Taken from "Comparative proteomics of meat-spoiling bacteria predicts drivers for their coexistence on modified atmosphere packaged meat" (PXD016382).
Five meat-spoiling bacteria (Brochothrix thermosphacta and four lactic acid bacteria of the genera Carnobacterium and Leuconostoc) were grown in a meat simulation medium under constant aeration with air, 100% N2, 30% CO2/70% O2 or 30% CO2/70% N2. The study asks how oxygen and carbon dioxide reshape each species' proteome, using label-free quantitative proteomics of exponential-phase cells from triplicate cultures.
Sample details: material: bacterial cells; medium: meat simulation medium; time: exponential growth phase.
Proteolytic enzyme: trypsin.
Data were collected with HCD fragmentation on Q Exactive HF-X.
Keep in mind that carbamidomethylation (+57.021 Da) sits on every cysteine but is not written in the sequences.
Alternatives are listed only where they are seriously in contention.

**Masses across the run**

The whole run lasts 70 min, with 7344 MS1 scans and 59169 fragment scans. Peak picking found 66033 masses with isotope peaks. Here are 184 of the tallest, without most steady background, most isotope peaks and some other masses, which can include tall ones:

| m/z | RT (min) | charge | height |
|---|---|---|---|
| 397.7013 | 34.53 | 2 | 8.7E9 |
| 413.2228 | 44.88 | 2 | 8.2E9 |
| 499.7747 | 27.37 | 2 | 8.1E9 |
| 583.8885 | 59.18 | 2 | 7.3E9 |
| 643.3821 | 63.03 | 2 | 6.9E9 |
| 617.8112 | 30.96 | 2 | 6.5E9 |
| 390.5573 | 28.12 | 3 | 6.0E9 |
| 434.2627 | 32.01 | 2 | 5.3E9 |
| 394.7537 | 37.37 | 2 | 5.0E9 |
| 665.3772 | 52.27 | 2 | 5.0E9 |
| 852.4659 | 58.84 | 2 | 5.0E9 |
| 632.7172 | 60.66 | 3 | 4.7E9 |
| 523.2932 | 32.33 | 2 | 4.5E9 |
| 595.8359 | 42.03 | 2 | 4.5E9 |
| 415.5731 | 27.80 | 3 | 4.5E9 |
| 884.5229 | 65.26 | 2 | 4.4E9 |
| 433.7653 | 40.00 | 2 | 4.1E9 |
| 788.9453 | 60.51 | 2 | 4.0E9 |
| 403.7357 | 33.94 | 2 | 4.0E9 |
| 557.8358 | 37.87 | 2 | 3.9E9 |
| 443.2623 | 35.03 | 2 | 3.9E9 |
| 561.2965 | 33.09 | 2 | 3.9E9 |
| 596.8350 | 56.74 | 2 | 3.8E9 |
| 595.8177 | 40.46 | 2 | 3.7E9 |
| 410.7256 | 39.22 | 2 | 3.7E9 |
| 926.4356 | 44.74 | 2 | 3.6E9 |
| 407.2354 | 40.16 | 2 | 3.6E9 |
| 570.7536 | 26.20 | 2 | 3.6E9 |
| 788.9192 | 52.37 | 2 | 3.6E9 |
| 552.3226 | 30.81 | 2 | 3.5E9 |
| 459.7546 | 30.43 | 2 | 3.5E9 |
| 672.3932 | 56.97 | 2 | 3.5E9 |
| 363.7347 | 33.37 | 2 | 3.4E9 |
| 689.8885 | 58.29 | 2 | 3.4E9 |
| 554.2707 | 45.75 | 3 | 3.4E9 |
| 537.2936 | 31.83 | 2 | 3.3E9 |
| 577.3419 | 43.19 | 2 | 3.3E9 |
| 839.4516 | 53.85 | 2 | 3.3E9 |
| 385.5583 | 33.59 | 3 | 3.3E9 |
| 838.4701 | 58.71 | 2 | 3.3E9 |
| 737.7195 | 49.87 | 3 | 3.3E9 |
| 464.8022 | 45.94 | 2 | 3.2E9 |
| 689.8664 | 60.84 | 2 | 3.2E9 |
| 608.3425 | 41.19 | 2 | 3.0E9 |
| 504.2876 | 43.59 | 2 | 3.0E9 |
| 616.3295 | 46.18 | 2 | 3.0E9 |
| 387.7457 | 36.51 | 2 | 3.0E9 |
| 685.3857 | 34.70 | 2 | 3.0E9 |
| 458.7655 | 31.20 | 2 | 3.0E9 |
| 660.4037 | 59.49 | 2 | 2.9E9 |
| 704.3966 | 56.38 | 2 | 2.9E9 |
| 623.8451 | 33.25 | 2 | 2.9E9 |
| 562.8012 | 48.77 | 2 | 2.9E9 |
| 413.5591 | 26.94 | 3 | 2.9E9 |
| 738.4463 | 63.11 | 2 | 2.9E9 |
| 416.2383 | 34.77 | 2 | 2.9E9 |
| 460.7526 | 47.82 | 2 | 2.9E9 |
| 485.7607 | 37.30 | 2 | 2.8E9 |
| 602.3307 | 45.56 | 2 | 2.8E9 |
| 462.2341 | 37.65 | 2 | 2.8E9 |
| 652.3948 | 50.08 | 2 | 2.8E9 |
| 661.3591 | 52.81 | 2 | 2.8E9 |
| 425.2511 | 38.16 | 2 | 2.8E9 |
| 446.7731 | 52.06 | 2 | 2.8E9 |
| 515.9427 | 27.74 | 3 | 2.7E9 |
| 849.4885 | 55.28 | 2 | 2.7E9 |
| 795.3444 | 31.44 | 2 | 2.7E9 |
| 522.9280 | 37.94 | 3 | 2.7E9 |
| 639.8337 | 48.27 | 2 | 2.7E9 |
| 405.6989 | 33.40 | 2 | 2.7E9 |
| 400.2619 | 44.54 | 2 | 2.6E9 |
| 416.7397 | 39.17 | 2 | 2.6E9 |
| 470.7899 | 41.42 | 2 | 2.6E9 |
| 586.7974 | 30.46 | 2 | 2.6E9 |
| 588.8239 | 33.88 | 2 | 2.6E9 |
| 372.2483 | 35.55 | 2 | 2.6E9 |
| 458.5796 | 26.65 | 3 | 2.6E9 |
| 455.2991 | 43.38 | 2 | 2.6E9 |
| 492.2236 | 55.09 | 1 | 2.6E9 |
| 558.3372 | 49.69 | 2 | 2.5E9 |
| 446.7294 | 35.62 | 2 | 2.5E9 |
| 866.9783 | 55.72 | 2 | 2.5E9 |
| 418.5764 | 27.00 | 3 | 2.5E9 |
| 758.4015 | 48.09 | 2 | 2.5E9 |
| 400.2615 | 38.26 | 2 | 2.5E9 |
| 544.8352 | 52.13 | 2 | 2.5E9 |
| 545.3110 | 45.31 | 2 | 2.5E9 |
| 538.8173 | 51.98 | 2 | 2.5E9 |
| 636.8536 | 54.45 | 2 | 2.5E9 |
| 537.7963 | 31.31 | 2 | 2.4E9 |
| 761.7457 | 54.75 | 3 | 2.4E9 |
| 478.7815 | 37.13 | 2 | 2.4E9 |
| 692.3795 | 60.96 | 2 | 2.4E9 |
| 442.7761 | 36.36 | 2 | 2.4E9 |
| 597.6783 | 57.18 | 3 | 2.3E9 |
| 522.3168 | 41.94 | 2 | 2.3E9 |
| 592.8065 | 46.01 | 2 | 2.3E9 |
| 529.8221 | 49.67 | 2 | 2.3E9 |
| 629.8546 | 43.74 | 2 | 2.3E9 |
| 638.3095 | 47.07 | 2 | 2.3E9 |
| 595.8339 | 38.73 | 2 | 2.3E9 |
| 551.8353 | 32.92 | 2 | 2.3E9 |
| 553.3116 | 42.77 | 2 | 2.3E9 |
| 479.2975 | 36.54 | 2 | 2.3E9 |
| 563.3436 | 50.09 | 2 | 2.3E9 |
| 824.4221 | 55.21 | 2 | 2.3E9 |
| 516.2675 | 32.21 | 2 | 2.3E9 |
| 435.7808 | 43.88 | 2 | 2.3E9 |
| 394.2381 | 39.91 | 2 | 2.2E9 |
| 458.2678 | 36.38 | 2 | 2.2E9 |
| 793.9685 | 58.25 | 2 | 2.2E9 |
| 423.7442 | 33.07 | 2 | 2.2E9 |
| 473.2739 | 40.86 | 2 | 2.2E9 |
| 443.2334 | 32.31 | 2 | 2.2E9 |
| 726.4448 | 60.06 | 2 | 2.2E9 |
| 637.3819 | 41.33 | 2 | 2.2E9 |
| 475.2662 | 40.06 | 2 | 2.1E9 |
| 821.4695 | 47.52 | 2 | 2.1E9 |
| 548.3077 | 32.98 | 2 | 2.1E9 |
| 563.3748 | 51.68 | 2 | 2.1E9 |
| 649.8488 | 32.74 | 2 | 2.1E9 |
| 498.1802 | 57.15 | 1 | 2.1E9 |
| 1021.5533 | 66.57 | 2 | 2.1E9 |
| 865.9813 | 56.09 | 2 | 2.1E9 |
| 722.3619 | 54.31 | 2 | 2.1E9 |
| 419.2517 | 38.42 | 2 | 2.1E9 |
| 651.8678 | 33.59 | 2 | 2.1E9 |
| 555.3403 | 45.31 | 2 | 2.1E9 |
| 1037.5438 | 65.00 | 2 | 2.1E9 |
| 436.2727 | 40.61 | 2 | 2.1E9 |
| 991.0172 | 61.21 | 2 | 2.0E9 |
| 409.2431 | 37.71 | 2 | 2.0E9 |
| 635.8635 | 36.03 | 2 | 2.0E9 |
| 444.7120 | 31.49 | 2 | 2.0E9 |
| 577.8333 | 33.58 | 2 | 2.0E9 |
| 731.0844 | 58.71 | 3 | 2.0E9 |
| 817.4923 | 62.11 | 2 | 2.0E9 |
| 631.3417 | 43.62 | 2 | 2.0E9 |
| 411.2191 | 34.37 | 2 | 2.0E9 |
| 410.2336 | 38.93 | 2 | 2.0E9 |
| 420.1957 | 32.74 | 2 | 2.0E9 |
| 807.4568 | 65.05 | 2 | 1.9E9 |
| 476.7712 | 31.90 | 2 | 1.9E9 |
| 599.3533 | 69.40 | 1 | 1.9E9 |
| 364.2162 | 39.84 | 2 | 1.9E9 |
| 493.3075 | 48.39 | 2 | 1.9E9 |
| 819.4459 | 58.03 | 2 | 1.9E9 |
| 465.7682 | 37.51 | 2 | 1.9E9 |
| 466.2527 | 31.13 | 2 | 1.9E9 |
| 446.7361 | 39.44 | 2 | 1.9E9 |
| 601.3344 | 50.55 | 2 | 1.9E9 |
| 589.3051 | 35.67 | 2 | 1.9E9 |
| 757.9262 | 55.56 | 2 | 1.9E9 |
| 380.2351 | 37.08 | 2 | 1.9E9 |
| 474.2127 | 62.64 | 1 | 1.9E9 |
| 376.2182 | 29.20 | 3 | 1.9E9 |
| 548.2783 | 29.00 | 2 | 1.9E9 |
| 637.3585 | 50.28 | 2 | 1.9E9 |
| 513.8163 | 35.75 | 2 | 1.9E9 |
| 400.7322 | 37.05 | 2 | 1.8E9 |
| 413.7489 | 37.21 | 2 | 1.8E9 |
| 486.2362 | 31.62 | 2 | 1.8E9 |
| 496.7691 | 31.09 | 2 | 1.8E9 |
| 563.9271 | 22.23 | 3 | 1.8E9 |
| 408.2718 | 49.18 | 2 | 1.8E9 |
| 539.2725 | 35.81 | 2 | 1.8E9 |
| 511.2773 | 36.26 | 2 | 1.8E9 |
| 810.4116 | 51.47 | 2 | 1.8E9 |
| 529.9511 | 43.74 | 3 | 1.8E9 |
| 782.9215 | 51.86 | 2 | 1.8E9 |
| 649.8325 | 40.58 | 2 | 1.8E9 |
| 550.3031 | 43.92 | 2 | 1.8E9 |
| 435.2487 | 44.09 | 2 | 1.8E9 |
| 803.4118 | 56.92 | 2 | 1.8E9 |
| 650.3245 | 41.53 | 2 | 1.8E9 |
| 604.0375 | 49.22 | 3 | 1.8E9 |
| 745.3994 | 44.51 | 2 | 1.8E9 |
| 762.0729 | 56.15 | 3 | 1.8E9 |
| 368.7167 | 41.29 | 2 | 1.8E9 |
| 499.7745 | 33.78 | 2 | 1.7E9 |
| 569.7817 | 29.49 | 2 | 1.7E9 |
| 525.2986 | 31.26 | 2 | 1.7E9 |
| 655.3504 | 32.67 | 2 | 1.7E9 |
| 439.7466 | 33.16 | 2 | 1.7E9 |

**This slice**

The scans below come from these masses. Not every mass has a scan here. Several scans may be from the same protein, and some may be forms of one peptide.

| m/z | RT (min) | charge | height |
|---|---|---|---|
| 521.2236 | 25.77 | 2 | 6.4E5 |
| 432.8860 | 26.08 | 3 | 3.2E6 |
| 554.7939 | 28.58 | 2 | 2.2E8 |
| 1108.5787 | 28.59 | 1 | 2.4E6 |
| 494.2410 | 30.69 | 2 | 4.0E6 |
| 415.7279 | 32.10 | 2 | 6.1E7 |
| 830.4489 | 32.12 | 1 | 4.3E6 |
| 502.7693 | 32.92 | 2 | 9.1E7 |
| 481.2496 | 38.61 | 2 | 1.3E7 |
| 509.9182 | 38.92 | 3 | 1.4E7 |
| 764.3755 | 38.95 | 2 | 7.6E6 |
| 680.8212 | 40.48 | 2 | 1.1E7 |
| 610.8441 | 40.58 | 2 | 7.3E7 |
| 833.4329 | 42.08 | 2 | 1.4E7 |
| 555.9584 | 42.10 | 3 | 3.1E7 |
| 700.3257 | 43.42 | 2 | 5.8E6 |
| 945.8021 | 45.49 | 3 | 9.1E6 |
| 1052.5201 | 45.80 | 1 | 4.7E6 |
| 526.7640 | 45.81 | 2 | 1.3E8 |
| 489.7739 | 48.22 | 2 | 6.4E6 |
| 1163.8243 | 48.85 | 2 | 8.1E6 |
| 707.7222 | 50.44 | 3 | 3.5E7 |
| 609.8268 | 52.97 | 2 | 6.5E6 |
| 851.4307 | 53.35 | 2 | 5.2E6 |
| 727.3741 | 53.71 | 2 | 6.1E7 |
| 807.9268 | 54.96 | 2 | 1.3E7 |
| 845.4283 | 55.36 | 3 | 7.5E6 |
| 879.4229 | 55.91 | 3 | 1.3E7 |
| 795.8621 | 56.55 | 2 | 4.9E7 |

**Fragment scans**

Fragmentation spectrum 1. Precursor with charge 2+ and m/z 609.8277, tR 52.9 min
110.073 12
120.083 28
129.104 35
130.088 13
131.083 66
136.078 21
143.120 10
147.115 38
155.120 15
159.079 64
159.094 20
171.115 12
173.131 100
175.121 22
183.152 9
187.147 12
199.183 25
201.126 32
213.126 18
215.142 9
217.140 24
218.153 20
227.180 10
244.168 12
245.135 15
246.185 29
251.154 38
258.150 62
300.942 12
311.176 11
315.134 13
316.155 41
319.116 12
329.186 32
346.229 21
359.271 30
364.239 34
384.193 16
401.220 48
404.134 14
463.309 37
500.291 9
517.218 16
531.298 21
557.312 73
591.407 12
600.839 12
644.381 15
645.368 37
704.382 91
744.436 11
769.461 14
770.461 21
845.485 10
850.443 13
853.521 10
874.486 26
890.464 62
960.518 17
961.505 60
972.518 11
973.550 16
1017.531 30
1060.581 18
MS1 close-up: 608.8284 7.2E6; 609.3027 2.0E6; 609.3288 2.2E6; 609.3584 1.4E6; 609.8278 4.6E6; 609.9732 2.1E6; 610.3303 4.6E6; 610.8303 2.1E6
Identified fragments:
mz,ion
175.12,y1 +R
401.22,y3 +PE
500.29,y4 +V
557.31,y5 +G
704.38,y6 +F
890.46,y7 +W
961.51,y8 +A
1060.58,y9 +V
159.08,b2 +SA
258.15,b3 +V
329.19,b4 +A
384.19,y3-NH3
311.18,b4-H2O
131.08,a2
120.08,immonium F
159.09,immonium W
Candidate peptides:
1. SAVAWFGVPER (almost certain)

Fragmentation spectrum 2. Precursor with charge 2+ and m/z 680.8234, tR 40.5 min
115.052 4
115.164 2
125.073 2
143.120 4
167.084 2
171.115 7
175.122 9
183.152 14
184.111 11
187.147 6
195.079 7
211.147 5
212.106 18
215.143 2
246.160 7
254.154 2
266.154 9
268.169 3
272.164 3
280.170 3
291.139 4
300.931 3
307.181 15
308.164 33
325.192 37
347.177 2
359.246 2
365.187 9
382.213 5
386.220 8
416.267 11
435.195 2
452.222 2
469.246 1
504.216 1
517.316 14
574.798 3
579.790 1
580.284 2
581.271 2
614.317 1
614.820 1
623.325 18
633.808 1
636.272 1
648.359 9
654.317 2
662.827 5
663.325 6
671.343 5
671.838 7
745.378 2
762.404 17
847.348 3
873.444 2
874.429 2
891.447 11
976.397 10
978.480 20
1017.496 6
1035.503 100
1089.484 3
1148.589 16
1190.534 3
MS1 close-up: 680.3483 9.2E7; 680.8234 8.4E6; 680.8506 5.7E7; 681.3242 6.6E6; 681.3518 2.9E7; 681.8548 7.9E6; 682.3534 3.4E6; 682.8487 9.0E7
Identified fragments: no ion series assigned
Candidate peptides: unassigned

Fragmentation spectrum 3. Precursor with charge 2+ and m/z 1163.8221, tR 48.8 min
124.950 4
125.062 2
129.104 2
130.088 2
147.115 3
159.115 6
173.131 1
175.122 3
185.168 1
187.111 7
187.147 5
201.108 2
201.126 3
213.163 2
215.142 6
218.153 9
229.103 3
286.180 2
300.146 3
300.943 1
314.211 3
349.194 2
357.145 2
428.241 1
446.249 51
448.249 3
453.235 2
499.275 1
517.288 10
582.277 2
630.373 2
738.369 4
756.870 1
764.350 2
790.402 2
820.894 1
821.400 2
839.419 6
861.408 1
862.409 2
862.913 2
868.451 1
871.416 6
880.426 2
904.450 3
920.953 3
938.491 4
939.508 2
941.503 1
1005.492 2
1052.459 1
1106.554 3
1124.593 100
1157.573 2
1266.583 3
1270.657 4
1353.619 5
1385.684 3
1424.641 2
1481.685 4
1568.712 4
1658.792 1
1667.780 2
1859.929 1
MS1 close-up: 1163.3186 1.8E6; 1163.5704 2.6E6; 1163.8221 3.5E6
Identified fragments: no ion series assigned
Candidate peptides: not identified

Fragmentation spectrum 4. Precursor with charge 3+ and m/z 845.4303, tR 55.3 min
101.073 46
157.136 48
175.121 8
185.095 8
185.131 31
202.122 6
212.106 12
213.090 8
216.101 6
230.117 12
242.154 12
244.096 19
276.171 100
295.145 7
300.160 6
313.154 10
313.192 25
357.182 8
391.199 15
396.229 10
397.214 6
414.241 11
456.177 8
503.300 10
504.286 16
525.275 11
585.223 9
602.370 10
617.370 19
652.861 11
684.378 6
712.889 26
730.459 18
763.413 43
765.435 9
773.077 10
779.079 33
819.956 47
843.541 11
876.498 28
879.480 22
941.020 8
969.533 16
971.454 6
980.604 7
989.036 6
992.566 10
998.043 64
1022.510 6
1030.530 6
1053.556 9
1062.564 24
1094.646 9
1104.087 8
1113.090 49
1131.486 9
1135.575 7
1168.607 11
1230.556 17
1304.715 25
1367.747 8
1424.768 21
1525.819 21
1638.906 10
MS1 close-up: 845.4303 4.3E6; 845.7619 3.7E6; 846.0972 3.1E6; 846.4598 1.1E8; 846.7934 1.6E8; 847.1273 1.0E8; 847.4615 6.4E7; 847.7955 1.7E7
Identified fragments:
mz,ion
175.12,y1 +R
276.17,y2 +T
503.30,y4 +IN
602.37,y5 +V
765.44,y6 +Y
879.48,y7 +N
992.57,y8 +I
1304.72,y11 +PSQ
652.86,y11(2+)
244.10,b2 +NE
971.45,b8
1131.49,b9 +C
1230.56,b10 +V
216.10,a2
295.15,internal PSQ-H2O
313.15,internal PSQ
101.07,immonium Q
Candidate peptides:
1. NEMALHFQCVPSQINYVINTR (almost certain)

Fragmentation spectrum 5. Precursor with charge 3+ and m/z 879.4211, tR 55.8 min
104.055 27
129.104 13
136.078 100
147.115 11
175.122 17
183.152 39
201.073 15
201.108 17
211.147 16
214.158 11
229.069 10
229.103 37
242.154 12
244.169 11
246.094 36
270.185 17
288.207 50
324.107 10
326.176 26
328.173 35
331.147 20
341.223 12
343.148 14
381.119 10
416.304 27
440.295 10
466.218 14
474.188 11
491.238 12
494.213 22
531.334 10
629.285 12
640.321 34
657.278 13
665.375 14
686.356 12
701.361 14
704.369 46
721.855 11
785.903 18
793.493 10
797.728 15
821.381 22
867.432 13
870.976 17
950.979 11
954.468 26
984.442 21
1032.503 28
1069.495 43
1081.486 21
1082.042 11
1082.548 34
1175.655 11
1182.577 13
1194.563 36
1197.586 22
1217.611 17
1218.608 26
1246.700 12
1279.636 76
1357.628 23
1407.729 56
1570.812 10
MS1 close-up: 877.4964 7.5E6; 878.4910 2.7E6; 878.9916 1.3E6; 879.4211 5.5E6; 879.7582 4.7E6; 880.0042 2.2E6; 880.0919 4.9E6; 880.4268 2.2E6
Identified fragments:
mz,ion
175.12,y1 +R
288.21,y2 +L
665.38,y5 +YVD
867.43,y7 +SD
954.47,y8 +S
1069.50,y9 +D
1182.58,y10 +I
1279.64,y11 +P
640.32,y11(2+)
721.86,y12(2+) +Y
701.36,b6
1081.49,b9 +YCG
1194.56,b10 +L
1357.63,b11 +Y
326.18,internal PID
328.17,internal PMV
331.15,internal CGL
343.15,internal MNP
474.19,internal MNPM
491.24,internal PMVY
494.21,internal YCGL
104.06,immonium M
136.08,immonium Y
Candidate peptides:
1. KMNPMVYCGLYPIDSSDYVDLR (highly likely)

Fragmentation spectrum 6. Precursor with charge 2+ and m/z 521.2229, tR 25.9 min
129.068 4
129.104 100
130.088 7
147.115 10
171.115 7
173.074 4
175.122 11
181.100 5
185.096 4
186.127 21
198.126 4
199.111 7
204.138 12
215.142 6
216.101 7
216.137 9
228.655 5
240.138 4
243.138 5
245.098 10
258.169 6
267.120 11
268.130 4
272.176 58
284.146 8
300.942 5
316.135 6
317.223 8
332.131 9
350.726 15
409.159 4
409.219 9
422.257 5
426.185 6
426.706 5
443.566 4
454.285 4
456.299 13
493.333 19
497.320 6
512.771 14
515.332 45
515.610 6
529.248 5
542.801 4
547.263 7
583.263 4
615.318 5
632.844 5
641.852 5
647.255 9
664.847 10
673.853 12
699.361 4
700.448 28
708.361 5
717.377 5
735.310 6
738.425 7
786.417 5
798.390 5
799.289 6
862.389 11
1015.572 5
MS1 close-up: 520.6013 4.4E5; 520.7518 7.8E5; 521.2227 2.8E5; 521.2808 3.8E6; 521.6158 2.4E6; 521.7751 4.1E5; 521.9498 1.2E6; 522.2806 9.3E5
Identified fragments:
mz,ion
147.12,y1 +K
799.29,y7
243.14,b2 +IE
130.09,y1-NH3
647.26,b6-H2O
215.14,a2
Candidate peptides:
1. IESM[+15.9949]GMDDK (about even)
2. IESMGM[+15.9949]DDK (about even)
The doubt is over which residue is modified.

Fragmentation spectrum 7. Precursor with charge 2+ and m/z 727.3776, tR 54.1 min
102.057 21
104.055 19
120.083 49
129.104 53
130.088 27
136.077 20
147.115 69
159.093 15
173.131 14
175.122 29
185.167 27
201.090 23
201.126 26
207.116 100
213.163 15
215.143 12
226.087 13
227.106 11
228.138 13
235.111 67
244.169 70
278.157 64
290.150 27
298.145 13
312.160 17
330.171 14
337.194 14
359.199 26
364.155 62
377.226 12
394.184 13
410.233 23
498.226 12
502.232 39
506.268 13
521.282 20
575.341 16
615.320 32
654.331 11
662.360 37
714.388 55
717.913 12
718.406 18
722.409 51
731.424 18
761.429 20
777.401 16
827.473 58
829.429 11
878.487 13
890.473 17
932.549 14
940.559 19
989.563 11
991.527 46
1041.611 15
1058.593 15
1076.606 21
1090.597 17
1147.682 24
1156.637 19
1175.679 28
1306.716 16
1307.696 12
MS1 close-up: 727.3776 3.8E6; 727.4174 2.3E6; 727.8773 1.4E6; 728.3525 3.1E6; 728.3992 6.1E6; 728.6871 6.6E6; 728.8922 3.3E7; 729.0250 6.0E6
Identified fragments:
mz,ion
147.12,y1 +K
244.17,y2 +P
359.20,y3 +D
506.27,y4 +F
662.36,y6 +GV
761.43,y7 +V
890.47,y8 +E
991.53,y9 +T
1090.60,y10 +V
235.11,b2 +SF
364.16,b3 +E
129.10,y1-H2O
130.09,y1-NH3
207.12,a2
312.16,internal EVT-H2O
330.17,internal EVT
102.06,immonium E
120.08,immonium F
Candidate peptides:
1. SFEVTEVGVFDPK (almost certain)

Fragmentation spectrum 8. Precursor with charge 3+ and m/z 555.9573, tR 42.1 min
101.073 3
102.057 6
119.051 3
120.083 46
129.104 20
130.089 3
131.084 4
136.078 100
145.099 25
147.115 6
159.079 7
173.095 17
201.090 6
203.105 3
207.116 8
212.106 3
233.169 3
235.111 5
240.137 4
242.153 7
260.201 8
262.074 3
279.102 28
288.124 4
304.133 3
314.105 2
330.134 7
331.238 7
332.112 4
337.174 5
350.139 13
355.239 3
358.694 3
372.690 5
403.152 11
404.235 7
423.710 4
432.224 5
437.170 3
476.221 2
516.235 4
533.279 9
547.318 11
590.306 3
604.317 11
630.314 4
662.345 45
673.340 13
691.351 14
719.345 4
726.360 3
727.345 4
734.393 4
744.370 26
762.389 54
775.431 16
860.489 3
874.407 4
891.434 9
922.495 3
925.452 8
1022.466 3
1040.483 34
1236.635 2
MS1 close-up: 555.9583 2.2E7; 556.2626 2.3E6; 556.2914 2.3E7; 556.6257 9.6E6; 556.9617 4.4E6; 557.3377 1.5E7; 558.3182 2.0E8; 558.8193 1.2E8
Identified fragments:
mz,ion
147.12,y1 +K
260.20,y2 +L
331.24,y3 +A
547.32,y5 +SE
662.35,y6 +D
775.43,y7 +I
922.50,y8 +F
1236.64,y11 +AEN
173.10,b2 +TA
630.31,b6
744.37,b7 +N
891.43,b8 +F
129.10,y1-H2O
130.09,y1-NH3
874.41,b8-NH3
145.10,a2
288.12,internal SEA
314.11,internal DSE-H2O
332.11,internal DSE
403.15,internal DSEA
102.06,immonium E
120.08,immonium F
Candidate peptides:
1. TAEKAENFIDSEALK (almost certain)

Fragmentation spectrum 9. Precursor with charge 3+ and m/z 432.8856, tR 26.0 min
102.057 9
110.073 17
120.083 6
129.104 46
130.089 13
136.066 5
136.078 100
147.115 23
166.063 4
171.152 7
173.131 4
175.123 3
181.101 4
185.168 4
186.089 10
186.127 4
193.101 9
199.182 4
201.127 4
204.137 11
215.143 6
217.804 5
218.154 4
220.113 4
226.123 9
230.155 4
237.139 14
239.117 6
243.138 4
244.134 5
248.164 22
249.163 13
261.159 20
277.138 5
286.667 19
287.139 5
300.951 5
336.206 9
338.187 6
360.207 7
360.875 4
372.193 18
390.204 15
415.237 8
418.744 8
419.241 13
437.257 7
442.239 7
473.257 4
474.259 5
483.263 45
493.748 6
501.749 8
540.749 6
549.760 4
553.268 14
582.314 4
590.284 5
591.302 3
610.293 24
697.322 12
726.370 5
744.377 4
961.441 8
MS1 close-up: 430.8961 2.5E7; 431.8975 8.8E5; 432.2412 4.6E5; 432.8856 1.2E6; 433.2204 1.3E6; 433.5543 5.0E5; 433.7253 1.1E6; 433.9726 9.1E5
Identified fragments:
mz,ion
147.12,y1 +K
261.16,y2 +N
390.20,y3 +E
553.27,y4 +Y
277.14,y4(2+)
610.29,y5 +G
697.32,y6 +S
961.44,y8 +TY
336.21,b3 +VVH
437.26,b4 +T
744.38,b7 +YSG
129.10,y1-H2O
130.09,y1-NH3
244.13,y2-NH3
372.19,y3-H2O
540.75,y9-H2O(2+)
590.28,y10-H2O(2+)
419.24,b4-H2O
582.31,b5-H2O
726.37,b7-H2O
171.15,a2
237.14,internal VH
239.12,internal HT
338.19,internal VHT
102.06,immonium E
110.07,immonium H
136.08,immonium Y
Candidate peptides:
1. VVHTYSGYENK (almost certain)

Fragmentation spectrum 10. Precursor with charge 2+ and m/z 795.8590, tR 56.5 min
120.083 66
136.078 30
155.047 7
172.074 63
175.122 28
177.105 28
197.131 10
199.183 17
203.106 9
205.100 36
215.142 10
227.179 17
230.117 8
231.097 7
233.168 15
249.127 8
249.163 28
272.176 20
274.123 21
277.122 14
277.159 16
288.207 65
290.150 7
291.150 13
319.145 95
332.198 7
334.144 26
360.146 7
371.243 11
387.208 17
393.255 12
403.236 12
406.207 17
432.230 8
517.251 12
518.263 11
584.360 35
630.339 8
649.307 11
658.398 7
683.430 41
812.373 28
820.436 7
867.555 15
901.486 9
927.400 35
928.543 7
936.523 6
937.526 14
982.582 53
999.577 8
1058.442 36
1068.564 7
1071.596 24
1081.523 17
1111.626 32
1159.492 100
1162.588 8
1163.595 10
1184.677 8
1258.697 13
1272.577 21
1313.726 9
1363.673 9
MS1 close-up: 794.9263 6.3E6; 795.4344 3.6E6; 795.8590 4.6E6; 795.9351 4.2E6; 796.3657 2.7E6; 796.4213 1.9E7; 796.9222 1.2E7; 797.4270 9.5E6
Identified fragments:
mz,ion
175.12,y1 +R
288.21,y2 +I
403.24,y3 +D
518.26,y4 +D
649.31,y5 +M
812.37,y6 +Y
927.40,y7 +D
1058.44,y8 +M
1159.49,y9 +T
1272.58,y10 +I
172.07,b2 +GN
319.15,b3 +F
432.23,b4 +I
155.05,b2-NH3
291.15,a3
197.13,internal IT-H2O
215.14,internal IT
120.08,immonium F
136.08,immonium Y
Candidate peptides:
1. GNFITMDYMDDIR (almost certain)

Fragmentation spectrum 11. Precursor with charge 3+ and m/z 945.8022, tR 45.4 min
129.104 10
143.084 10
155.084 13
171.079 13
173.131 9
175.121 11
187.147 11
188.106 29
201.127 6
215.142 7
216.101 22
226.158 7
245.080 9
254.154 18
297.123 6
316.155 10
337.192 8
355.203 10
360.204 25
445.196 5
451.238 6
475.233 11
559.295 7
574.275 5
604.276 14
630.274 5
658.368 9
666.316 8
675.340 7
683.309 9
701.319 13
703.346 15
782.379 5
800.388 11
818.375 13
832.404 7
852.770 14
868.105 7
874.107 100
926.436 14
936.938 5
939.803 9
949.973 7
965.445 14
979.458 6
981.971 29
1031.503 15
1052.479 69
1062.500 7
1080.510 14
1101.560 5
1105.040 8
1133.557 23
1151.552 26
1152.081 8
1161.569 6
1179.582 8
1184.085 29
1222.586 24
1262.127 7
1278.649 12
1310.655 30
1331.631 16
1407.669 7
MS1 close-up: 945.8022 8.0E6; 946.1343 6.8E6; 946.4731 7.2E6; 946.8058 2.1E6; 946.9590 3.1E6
Identified fragments:
mz,ion
175.12,y1 +R
675.34,y5
574.28,y9(2+)
1331.63,y11 +PS
666.32,y11(2+)
981.97,y19(2+)
1031.50,y20(2+) +V
1105.04,y21(2+) +F
1133.56,y22(2+) +G
1184.09,y23(2+) +T
1262.13,y25(2+) +GV
1310.66,y26(2+) +P
874.11,y26(3+)
216.10,b2 +NT
949.97,y19-CH4SO(2+)
1101.56,y22-CH4SO(2+)
1152.08,y23-CH4SO(2+)
1278.65,y26-CH4SO(2+)
451.24,b5-H2O
188.11,a2
939.80,precursor-H2O(3+)
254.15,internal PGV
355.20,internal TPGV
559.30,internal PGVTGF
Candidate peptides:
1. NTPGVTGFVGSAGSGSKPSPM[+15.9949]LDEEIER (highly likely)

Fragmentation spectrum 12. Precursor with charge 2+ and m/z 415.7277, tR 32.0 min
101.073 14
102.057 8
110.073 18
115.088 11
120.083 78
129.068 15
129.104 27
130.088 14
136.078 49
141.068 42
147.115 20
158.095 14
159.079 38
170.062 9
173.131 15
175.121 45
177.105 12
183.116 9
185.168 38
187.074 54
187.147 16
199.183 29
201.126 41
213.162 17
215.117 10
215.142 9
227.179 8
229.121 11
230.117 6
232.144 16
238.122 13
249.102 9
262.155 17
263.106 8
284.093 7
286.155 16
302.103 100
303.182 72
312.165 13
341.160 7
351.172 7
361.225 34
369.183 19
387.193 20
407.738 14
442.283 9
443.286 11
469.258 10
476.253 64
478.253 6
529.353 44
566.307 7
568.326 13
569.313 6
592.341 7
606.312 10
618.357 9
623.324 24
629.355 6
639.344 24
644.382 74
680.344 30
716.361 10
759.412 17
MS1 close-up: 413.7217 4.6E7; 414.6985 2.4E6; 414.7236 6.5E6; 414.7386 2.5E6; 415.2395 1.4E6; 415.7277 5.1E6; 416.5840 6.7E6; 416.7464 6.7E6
Identified fragments:
mz,ion
175.12,y1 +R
232.14,y2 +G
303.18,y3 +A
529.35,y5 +II
644.38,y6 +D
759.41,y7 +D
187.07,b2 +AD
302.10,b3 +D
158.10,y1-NH3
215.12,y2-NH3
286.16,y3-NH3
284.09,b3-H2O
159.08,a2
Candidate peptides:
1. ADDIIAGR (almost certain)

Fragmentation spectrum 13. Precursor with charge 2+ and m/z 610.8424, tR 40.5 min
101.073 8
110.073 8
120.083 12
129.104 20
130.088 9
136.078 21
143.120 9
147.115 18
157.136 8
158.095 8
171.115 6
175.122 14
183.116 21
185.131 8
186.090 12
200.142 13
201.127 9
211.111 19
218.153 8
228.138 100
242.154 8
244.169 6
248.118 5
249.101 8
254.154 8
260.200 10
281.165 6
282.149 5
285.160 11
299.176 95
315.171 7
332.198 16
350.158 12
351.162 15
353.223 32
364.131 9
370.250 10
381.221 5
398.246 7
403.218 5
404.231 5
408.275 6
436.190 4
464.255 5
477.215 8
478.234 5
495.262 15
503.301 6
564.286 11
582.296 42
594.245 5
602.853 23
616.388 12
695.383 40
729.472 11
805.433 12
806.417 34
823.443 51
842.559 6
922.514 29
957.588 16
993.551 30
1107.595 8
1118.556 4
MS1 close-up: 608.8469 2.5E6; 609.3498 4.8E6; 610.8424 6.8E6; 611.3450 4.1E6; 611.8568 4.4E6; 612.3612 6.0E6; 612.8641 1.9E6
Identified fragments:
mz,ion
147.12,y1 +K
218.15,y2 +A
332.20,y3 +N
495.26,y4 +Y
582.30,y5 +S
695.38,y6 +L
823.44,y7 +Q
922.51,y8 +V
993.55,y9 +A
1107.60,y10 +N
228.14,b2 +LN
299.18,b3 +A
398.25,b4 +V
129.10,y1-H2O
130.09,y1-NH3
201.13,y2-NH3
315.17,y3-NH3
478.23,y4-NH3
564.29,y5-H2O
805.43,y7-H2O
806.42,y7-NH3
403.22,y7-H2O(2+)
211.11,b2-NH3
281.17,b3-H2O
282.15,b3-NH3
381.22,b4-NH3
200.14,a2
370.25,a4
143.12,internal AV-CO
158.10,internal NA-CO
171.12,internal AV
186.09,internal NA
242.15,internal QL
285.16,internal NAV
436.19,internal SYNA
101.07,immonium Q
136.08,immonium Y
Candidate peptides:
1. LNAVQLSYNAK (almost certain)

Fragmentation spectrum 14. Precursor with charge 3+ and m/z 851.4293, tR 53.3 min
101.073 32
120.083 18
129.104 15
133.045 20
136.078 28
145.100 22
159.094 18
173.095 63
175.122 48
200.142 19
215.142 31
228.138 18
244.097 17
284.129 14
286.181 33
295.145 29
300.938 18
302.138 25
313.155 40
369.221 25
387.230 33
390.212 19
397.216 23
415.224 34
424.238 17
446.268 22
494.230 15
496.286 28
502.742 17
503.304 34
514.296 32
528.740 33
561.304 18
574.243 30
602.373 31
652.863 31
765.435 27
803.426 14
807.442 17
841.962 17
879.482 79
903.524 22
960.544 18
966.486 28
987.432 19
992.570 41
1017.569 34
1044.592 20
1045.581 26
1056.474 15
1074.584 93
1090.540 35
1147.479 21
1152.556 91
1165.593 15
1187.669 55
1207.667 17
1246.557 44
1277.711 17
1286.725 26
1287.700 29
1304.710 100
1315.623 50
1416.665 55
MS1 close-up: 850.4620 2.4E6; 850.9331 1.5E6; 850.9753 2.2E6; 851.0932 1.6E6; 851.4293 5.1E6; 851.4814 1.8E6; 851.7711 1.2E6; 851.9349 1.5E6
Identified fragments:
mz,ion
175.12,y1 +R
390.21,y3 +NT
503.30,y4 +I
602.37,y5 +V
765.44,y6 +Y
879.48,y7 +N
992.57,y8 +I
1207.67,y10 +SQ
1304.71,y11 +P
652.86,y11(2+)
244.10,b2 +NE
987.43,b8
494.23,b8(2+)
1147.48,b9 +C
574.24,b9(2+)
1246.56,b10 +V
1286.73,y11-H2O
1287.70,y11-NH3
295.15,internal PSQ-H2O
313.16,internal PSQ
101.07,immonium Q
120.08,immonium F
133.05,immonium C(cam)
136.08,immonium Y
Candidate peptides:
1. NEM[+15.9949]ALHFQCVPSQINYVINTR with an M+2 precursor (highly likely)
2. NEMALH[+15.9949]FQCVPSQINYVINTR with an M+2 precursor (less likely)
The doubt is over which residue is modified.

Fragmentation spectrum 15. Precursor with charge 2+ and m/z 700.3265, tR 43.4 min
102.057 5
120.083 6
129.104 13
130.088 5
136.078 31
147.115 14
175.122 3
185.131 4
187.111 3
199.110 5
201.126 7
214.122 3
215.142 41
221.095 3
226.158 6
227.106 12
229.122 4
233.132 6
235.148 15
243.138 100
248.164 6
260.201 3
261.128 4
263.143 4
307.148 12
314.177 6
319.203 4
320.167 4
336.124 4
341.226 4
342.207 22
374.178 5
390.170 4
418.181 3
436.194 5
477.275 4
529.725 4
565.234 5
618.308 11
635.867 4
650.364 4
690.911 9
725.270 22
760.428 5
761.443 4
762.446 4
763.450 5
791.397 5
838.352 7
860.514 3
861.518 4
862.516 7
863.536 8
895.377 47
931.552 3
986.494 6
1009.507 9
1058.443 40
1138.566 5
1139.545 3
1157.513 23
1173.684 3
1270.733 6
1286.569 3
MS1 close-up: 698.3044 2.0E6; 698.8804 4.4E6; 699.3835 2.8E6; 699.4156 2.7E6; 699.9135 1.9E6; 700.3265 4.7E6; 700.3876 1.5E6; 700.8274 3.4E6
Identified fragments:
mz,ion
147.12,y1 +K
307.15,y2 +C
436.19,y3 +E
565.23,y4 +E
725.27,y5 +C
838.35,y6 +I
895.38,y7 +G
1058.44,y8 +Y
529.73,y8(2+)
1157.51,y9 +V
1286.57,y10 +E
243.14,b2 +LE
342.21,b3 +V
129.10,y1-H2O
130.09,y1-NH3
418.18,y3-H2O
215.14,a2
201.13,internal EV-CO
229.12,internal EV
235.15,internal VY-CO
263.14,internal VY
320.17,internal VYG
102.06,immonium E
136.08,immonium Y
Candidate peptides:
1. LEVYGICEECK (almost certain)
Likely co-fragmented peptide: YGDTVVLTASVGSK (2+, m/z 698.88): b2 221.10, b3 336.12, y5 477.28, y8 762.45, y9 861.52

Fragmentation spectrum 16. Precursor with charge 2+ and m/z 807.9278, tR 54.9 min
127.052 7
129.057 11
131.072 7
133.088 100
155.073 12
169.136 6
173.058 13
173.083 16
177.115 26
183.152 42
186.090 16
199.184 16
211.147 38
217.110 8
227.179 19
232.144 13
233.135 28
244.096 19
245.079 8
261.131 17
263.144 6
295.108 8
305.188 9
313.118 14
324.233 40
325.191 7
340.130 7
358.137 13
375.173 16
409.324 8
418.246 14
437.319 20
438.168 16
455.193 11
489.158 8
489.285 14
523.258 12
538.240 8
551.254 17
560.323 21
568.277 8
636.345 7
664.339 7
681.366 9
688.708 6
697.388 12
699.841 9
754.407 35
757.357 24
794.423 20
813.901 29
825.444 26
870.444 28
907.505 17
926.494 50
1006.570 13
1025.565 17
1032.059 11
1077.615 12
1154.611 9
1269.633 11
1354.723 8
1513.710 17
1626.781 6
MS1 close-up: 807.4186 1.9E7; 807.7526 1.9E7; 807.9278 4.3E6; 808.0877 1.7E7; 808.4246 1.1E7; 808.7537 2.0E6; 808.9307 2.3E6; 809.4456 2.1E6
Identified fragments:
mz,ion
305.19,y3 +TGK
636.35,y6 +SMI
794.42,y8 +GT
907.51,y9 +I
1006.57,y10 +V
1077.62,y11 +A
1354.72,y13 +NY
261.13,b2 +M[+15.9949]I
375.17,b3 +N
538.24,b4 +Y
233.14,a2
Candidate peptides:
1. M[+15.9949]INYAVIGTSMITGK (almost certain)
Likely co-fragmented peptide: GDANPILLIDEDEVTAGHAASVGR (3+, m/z 807.42): b2 173.06, y2 232.14, b3 244.10, y4 418.25, b5 455.19, y5 489.29, y6 560.32, b6 568.28, b7 681.37, y7 697.39, y8 754.41, y9 825.44, y10 926.49, y11 1025.57, y12 1154.61, y13 1269.63, y15 1513.71

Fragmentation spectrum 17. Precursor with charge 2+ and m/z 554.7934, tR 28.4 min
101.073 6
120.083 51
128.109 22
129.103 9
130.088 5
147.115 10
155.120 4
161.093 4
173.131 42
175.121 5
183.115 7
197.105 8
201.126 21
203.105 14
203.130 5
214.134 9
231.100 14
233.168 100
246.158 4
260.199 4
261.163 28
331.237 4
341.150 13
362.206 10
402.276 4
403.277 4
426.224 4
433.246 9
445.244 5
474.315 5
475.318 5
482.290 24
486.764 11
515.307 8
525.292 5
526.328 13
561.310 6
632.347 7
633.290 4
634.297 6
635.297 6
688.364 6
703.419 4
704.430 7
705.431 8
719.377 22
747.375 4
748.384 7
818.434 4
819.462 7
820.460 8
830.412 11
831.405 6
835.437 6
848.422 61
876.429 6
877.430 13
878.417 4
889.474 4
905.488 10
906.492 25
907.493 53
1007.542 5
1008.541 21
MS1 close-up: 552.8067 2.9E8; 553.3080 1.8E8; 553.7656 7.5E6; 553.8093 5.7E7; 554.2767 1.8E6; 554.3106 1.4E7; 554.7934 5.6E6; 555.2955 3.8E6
Identified fragments:
mz,ion
147.12,y1 +K
362.21,y3 +TN
433.25,y4 +A
561.31,y5 +Q
632.35,y6 +A
719.38,y7 +S
261.16,b2 +FI
747.38,b7
848.42,b8 +T
129.10,y1-H2O
130.09,y1-NH3
830.41,b8-H2O
831.41,b8-NH3
233.17,a2
101.07,immonium Q
120.08,immonium F
Candidate peptides:
1. FIESAQATNK (almost certain)

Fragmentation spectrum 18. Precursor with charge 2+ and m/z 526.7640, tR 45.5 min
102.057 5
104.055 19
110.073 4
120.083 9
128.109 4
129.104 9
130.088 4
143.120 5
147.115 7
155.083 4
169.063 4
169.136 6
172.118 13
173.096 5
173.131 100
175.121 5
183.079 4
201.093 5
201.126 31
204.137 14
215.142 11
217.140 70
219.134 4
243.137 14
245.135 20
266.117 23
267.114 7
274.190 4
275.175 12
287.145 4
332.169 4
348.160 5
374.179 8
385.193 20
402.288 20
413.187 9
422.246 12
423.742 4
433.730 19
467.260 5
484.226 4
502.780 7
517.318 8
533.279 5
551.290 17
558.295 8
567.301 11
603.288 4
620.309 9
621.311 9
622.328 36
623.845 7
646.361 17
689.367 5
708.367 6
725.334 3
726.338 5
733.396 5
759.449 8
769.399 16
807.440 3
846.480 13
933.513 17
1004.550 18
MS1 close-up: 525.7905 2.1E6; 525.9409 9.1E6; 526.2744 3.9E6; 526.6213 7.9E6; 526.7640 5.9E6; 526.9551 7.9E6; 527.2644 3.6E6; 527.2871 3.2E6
Identified fragments:
mz,ion
147.12,y1 +K
204.14,y2 +G
275.18,y3 +A
422.25,y4 +F
551.29,y5 +E
622.33,y6 +A
769.40,y7 +F
433.73,y8(2+) +P
129.10,y1-H2O
130.09,y1-NH3
533.28,y5-H2O
169.06,b2-H2O
266.12,b3-H2O
413.19,b4-H2O
484.23,b5-H2O
102.06,a1
348.16,internal FAE
120.08,immonium F
Candidate peptides:
1. EGPFAEFAGK (almost certain)
Likely co-fragmented peptide: SLMIEASSIEDVRK (3+, m/z 526.62): b2 201.13, b3 332.17, y3 402.29, y4 517.32, y5 646.36, y6 759.45, y7 846.48, y8 933.51, y9 1004.55

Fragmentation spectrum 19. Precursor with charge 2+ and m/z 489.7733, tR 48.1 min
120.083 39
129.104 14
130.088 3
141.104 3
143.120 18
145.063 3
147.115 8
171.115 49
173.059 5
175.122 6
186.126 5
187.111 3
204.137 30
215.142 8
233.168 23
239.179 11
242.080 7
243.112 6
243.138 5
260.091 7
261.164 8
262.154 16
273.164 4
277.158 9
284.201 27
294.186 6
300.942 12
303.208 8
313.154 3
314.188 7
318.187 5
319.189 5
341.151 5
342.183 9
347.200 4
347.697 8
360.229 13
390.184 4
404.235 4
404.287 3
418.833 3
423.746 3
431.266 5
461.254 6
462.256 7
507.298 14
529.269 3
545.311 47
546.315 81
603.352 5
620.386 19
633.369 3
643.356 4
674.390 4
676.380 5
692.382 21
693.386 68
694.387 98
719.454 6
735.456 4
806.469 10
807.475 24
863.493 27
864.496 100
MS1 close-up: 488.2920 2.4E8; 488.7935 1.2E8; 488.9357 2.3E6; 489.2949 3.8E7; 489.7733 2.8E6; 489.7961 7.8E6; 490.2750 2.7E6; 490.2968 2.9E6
Identified fragments:
mz,ion
147.12,y1 +K
294.19,y2 +F
507.30,y5 +GGV
620.39,y6 +I
719.45,y7 +V
360.23,y7(2+)
173.06,b2 +DG
260.09,b3 +S
529.27,b6 +VIG
129.10,y1-H2O
130.09,y1-NH3
277.16,y2-NH3
603.35,y6-NH3
423.75,y9-NH3(2+)
242.08,b3-H2O
341.15,b4-H2O
145.06,a2
120.08,immonium F
Candidate peptides:
1. DGSVIGGVFK (almost certain)

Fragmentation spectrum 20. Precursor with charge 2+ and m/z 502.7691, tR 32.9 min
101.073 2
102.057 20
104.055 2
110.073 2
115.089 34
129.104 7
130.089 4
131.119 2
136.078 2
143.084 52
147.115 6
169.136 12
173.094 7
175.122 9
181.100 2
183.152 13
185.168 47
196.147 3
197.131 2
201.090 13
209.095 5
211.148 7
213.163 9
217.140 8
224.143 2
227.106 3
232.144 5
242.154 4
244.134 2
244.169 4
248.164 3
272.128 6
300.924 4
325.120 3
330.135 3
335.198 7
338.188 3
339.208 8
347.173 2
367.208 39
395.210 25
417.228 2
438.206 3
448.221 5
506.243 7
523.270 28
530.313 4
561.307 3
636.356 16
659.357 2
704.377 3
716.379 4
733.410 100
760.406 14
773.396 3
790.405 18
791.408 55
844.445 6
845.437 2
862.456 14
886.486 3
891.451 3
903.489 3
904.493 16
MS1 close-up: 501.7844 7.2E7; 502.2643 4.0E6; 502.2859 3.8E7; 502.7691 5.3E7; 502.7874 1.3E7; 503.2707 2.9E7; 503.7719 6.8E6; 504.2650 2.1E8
Identified fragments:
mz,ion
175.12,y1 +R
338.19,y2 +Y
395.21,y3 +G
523.27,y4 +Q
636.36,y5 +L
733.41,y6 +P
367.21,y6(2+)
862.46,y7 +E
143.08,b2 +AA
272.13,b3 +E
506.24,y4-NH3
716.38,y6-NH3
844.45,y7-H2O
115.09,a2
244.13,a3
173.09,internal AE-CO
183.15,internal PL-CO
201.09,internal AE
209.10,internal EP-H2O
211.15,internal PL
227.11,internal EP
242.15,internal LQ
339.21,internal PLQ
101.07,immonium Q
102.06,immonium E
136.08,immonium Y
Candidate peptides:
1. AAEPLQGYR (almost certain)

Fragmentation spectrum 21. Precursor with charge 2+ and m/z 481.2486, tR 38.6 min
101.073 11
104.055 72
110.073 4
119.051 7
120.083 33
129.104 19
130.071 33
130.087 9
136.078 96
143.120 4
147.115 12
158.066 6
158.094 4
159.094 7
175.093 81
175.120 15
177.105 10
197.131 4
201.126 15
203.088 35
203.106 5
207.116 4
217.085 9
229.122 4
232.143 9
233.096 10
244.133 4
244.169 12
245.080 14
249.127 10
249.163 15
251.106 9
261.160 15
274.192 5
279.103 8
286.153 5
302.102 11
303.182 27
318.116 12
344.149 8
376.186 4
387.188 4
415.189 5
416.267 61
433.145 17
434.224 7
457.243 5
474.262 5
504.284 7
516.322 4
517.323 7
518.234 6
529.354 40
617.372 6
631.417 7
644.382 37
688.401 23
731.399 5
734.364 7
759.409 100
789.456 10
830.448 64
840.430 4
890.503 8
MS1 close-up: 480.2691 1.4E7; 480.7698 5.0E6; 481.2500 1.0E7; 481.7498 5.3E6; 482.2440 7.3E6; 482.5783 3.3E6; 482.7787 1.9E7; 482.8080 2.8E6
Against scan 12, the neutral mass is about 131.04 Da heavier. The peaks in common include scan 12's y1, y2, y3, y5, y6 and y7. Shifted by that mass: that scan's b2 to 318.12 (b3 here), b3 to 433.15 (b4 here).
Identified fragments:
mz,ion
175.12,y1 +R
232.14,y2 +G
303.18,y3 +A
416.27,y4 +I
529.35,y5 +I
644.38,y6 +D
759.41,y7 +D
830.45,y8 +A
203.09,b2 +MA
318.12,b3 +D
433.15,b4 +D
158.09,y1-NH3
286.15,y3-NH3
175.09,a2
201.13,internal DI-CO
229.12,internal DI
302.10,internal ADD
344.15,internal DDI
415.19,internal ADDI
104.06,immonium M
Candidate peptides:
1. MADDIIAGR (almost certain)

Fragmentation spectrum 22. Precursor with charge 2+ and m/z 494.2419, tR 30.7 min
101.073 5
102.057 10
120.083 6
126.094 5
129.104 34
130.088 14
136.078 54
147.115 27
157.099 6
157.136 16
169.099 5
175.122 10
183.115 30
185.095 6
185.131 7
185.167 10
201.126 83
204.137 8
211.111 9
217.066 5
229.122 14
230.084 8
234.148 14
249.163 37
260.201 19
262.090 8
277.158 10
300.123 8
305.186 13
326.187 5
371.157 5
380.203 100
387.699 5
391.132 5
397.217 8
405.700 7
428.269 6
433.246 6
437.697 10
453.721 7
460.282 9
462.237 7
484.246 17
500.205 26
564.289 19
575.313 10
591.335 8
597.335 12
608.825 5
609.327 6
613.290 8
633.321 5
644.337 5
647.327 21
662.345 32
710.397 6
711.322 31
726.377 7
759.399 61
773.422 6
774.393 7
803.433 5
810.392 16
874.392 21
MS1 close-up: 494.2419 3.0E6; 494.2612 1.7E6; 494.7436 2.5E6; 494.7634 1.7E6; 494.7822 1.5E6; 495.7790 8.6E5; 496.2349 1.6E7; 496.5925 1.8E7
Identified fragments:
mz,ion
147.12,y1 +K
204.14,y2 +G
305.19,y3 +T
433.25,y4 +Q
564.29,y5 +M
711.32,y6 +M[+15.9949]
874.39,y7 +Y
437.70,y7(2+)
277.16,b2 +IY
129.10,y1-H2O
130.09,y1-NH3
647.33,y6-CH4SO
810.39,y7-CH4SO
405.70,y7-CH4SO(2+)
249.16,a2
101.07,immonium Q
136.08,immonium Y
Candidate peptides:
1. IYM[+15.9949]MQTGK (almost certain)
Likely co-fragmented peptide: EVPSDAEIK (2+, m/z 494.26): b2 229.12, y2 260.20, y4 460.28, y5 575.31, y6 662.35, y7 759.40

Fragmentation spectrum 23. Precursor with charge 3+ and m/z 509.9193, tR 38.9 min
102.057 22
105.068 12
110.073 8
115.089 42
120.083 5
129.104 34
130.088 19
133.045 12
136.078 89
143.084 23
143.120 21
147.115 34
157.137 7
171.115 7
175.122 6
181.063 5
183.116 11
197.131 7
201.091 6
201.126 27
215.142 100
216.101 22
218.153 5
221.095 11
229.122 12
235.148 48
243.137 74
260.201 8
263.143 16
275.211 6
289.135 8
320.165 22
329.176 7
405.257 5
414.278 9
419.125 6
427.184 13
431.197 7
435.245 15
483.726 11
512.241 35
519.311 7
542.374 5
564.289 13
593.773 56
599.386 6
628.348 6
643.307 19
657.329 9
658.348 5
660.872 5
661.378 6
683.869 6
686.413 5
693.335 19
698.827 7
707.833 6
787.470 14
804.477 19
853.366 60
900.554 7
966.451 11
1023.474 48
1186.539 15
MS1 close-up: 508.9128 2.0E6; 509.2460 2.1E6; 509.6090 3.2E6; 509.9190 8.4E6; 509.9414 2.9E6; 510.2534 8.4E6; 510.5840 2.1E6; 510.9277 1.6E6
Relative to scan 15, the neutral mass is about 128.10 Da heavier. The peaks in common include that scan's b2 and y1. Moved by the same mass: scan 15's y2 to 435.25 (y3 here), y3 to 564.29 (y4 here), y4 to 693.34 (y5 here), y5 to 853.37 (y6 here), y6 to 966.45 (y7 here).
Identified fragments:
mz,ion
147.12,y1 +K
275.21,y2 +K
435.25,y3 +C
564.29,y4 +E
693.34,y5 +E
853.37,y6 +C
427.18,y6(2+)
966.45,y7 +I
483.73,y7(2+)
1023.47,y8 +G
512.24,y8(2+)
1186.54,y9 +Y
593.77,y9(2+)
643.31,y10(2+) +V
707.83,y11(2+) +E
243.14,b2 +LE
129.10,y1-H2O
130.09,y1-NH3
698.83,y11-H2O(2+)
215.14,a2
143.12,internal GI-CO
171.12,internal GI
201.13,internal EV-CO
221.10,internal YG
229.12,internal EV
235.15,internal VY-CO
263.14,internal VY
289.14,internal CK
320.17,internal VYG
102.06,immonium E
133.05,immonium C(cam)
136.08,immonium Y
Candidate peptides:
1. LEVYGICEECKK (almost certain)

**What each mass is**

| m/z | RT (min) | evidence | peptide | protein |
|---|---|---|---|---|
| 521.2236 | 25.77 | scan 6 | IESM[+15.9949]GMDDK (site uncertain) | nusG |
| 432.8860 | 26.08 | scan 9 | VVHTYSGYENK | nusG |
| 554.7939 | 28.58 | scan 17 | FIESAQATNK | Gfo/Idh/MocA family oxidoreductase (A0A1D2KBP8) |
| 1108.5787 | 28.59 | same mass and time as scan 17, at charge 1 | FIESAQATNK | Gfo/Idh/MocA family oxidoreductase (A0A1D2KBP8) |
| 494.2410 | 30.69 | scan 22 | IYM[+15.9949]MQTGK | lepA |
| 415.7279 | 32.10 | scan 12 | ADDIIAGR | rlmB |
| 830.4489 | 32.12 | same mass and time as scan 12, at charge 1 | ADDIIAGR | rlmB |
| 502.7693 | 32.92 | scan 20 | AAEPLQGYR | lepA |
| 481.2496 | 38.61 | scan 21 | MADDIIAGR | rlmB |
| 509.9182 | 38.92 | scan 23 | LEVYGICEECKK | perR |
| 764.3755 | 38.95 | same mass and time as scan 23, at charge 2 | LEVYGICEECKK | perR |
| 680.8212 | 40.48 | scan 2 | unknown | - |
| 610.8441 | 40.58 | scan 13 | LNAVQLSYNAK | lepA |
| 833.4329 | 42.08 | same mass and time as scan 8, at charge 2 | TAEKAENFIDSEALK | Gfo/Idh/MocA family oxidoreductase (A0A1D2KBP8) |
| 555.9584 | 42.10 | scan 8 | TAEKAENFIDSEALK | Gfo/Idh/MocA family oxidoreductase (A0A1D2KBP8) |
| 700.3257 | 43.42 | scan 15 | LEVYGICEECK | perR |
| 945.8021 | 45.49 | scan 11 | NTPGVTGFVGSAGSGSKPSPM[+15.9949]LDEEIER | nusG |
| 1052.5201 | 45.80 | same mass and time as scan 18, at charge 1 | EGPFAEFAGK | nusG |
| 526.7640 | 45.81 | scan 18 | EGPFAEFAGK | nusG |
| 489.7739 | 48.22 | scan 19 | DGSVIGGVFK | Dicarboxylate/amino acid:cation symporter (A0A1D2LYH1) |
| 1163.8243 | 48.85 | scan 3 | unknown | - |
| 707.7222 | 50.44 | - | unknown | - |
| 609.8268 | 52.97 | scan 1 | SAVAWFGVPER | Gfo/Idh/MocA family oxidoreductase (A0A1D2KBP8) |
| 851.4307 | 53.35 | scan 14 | NEM[+15.9949]ALHFQCVPSQINYVINTR with an M+2 precursor (site uncertain) | Transcriptional regulator CtsR (A0A291C1A4) |
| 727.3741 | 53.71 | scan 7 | SFEVTEVGVFDPK | lepA |
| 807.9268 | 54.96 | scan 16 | M[+15.9949]INYAVIGTSMITGK | Gfo/Idh/MocA family oxidoreductase (A0A1D2KBP8) |
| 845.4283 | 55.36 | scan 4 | NEMALHFQCVPSQINYVINTR | Transcriptional regulator CtsR (A0A291C1A4) |
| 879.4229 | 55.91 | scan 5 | KMNPMVYCGLYPIDSSDYVDLR | lepA |
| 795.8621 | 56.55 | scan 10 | GNFITMDYMDDIR | lepA |

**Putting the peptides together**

- Scans 1, 8, 16 and 17: 4 peptides of Gfo/Idh/MocA family oxidoreductase (BTBSAS_160018, A0A1D2KBP8). These scans cover residues 1-25, 35-49 and 189-199 of its 331 residues.
- Scans 5, 7, 10, 13, 20 and 22: 6 peptides of Elongation factor 4 (lepA, A0A1D2JX39). These scans cover residues 65-75, 232-252, 290-320 and 436-448 of its 610 residues.
- Scans 6, 9, 11 and 18: 4 peptides of Transcription termination/antitermination protein NusG (nusG, A0A1D2L4X2). These scans cover residues 7-17, 26-34, 81-108 and 134-143 of its 177 residues.
- Scans 12 and 21: 2 peptides of 23S rRNA (Guanosine(2251)-2'-O)-methyltransferase RlmB (rlmB, A0A1D2KGZ7). These scans cover residues 1-9 of its 247 residues.
- Scans 15 and 23: 2 peptides of Transcriptional regulator (Fur family) Peroxide operon regulator PerR (perR, A0A1D2LFS7). These scans cover residues 136-147 of its 149 residues.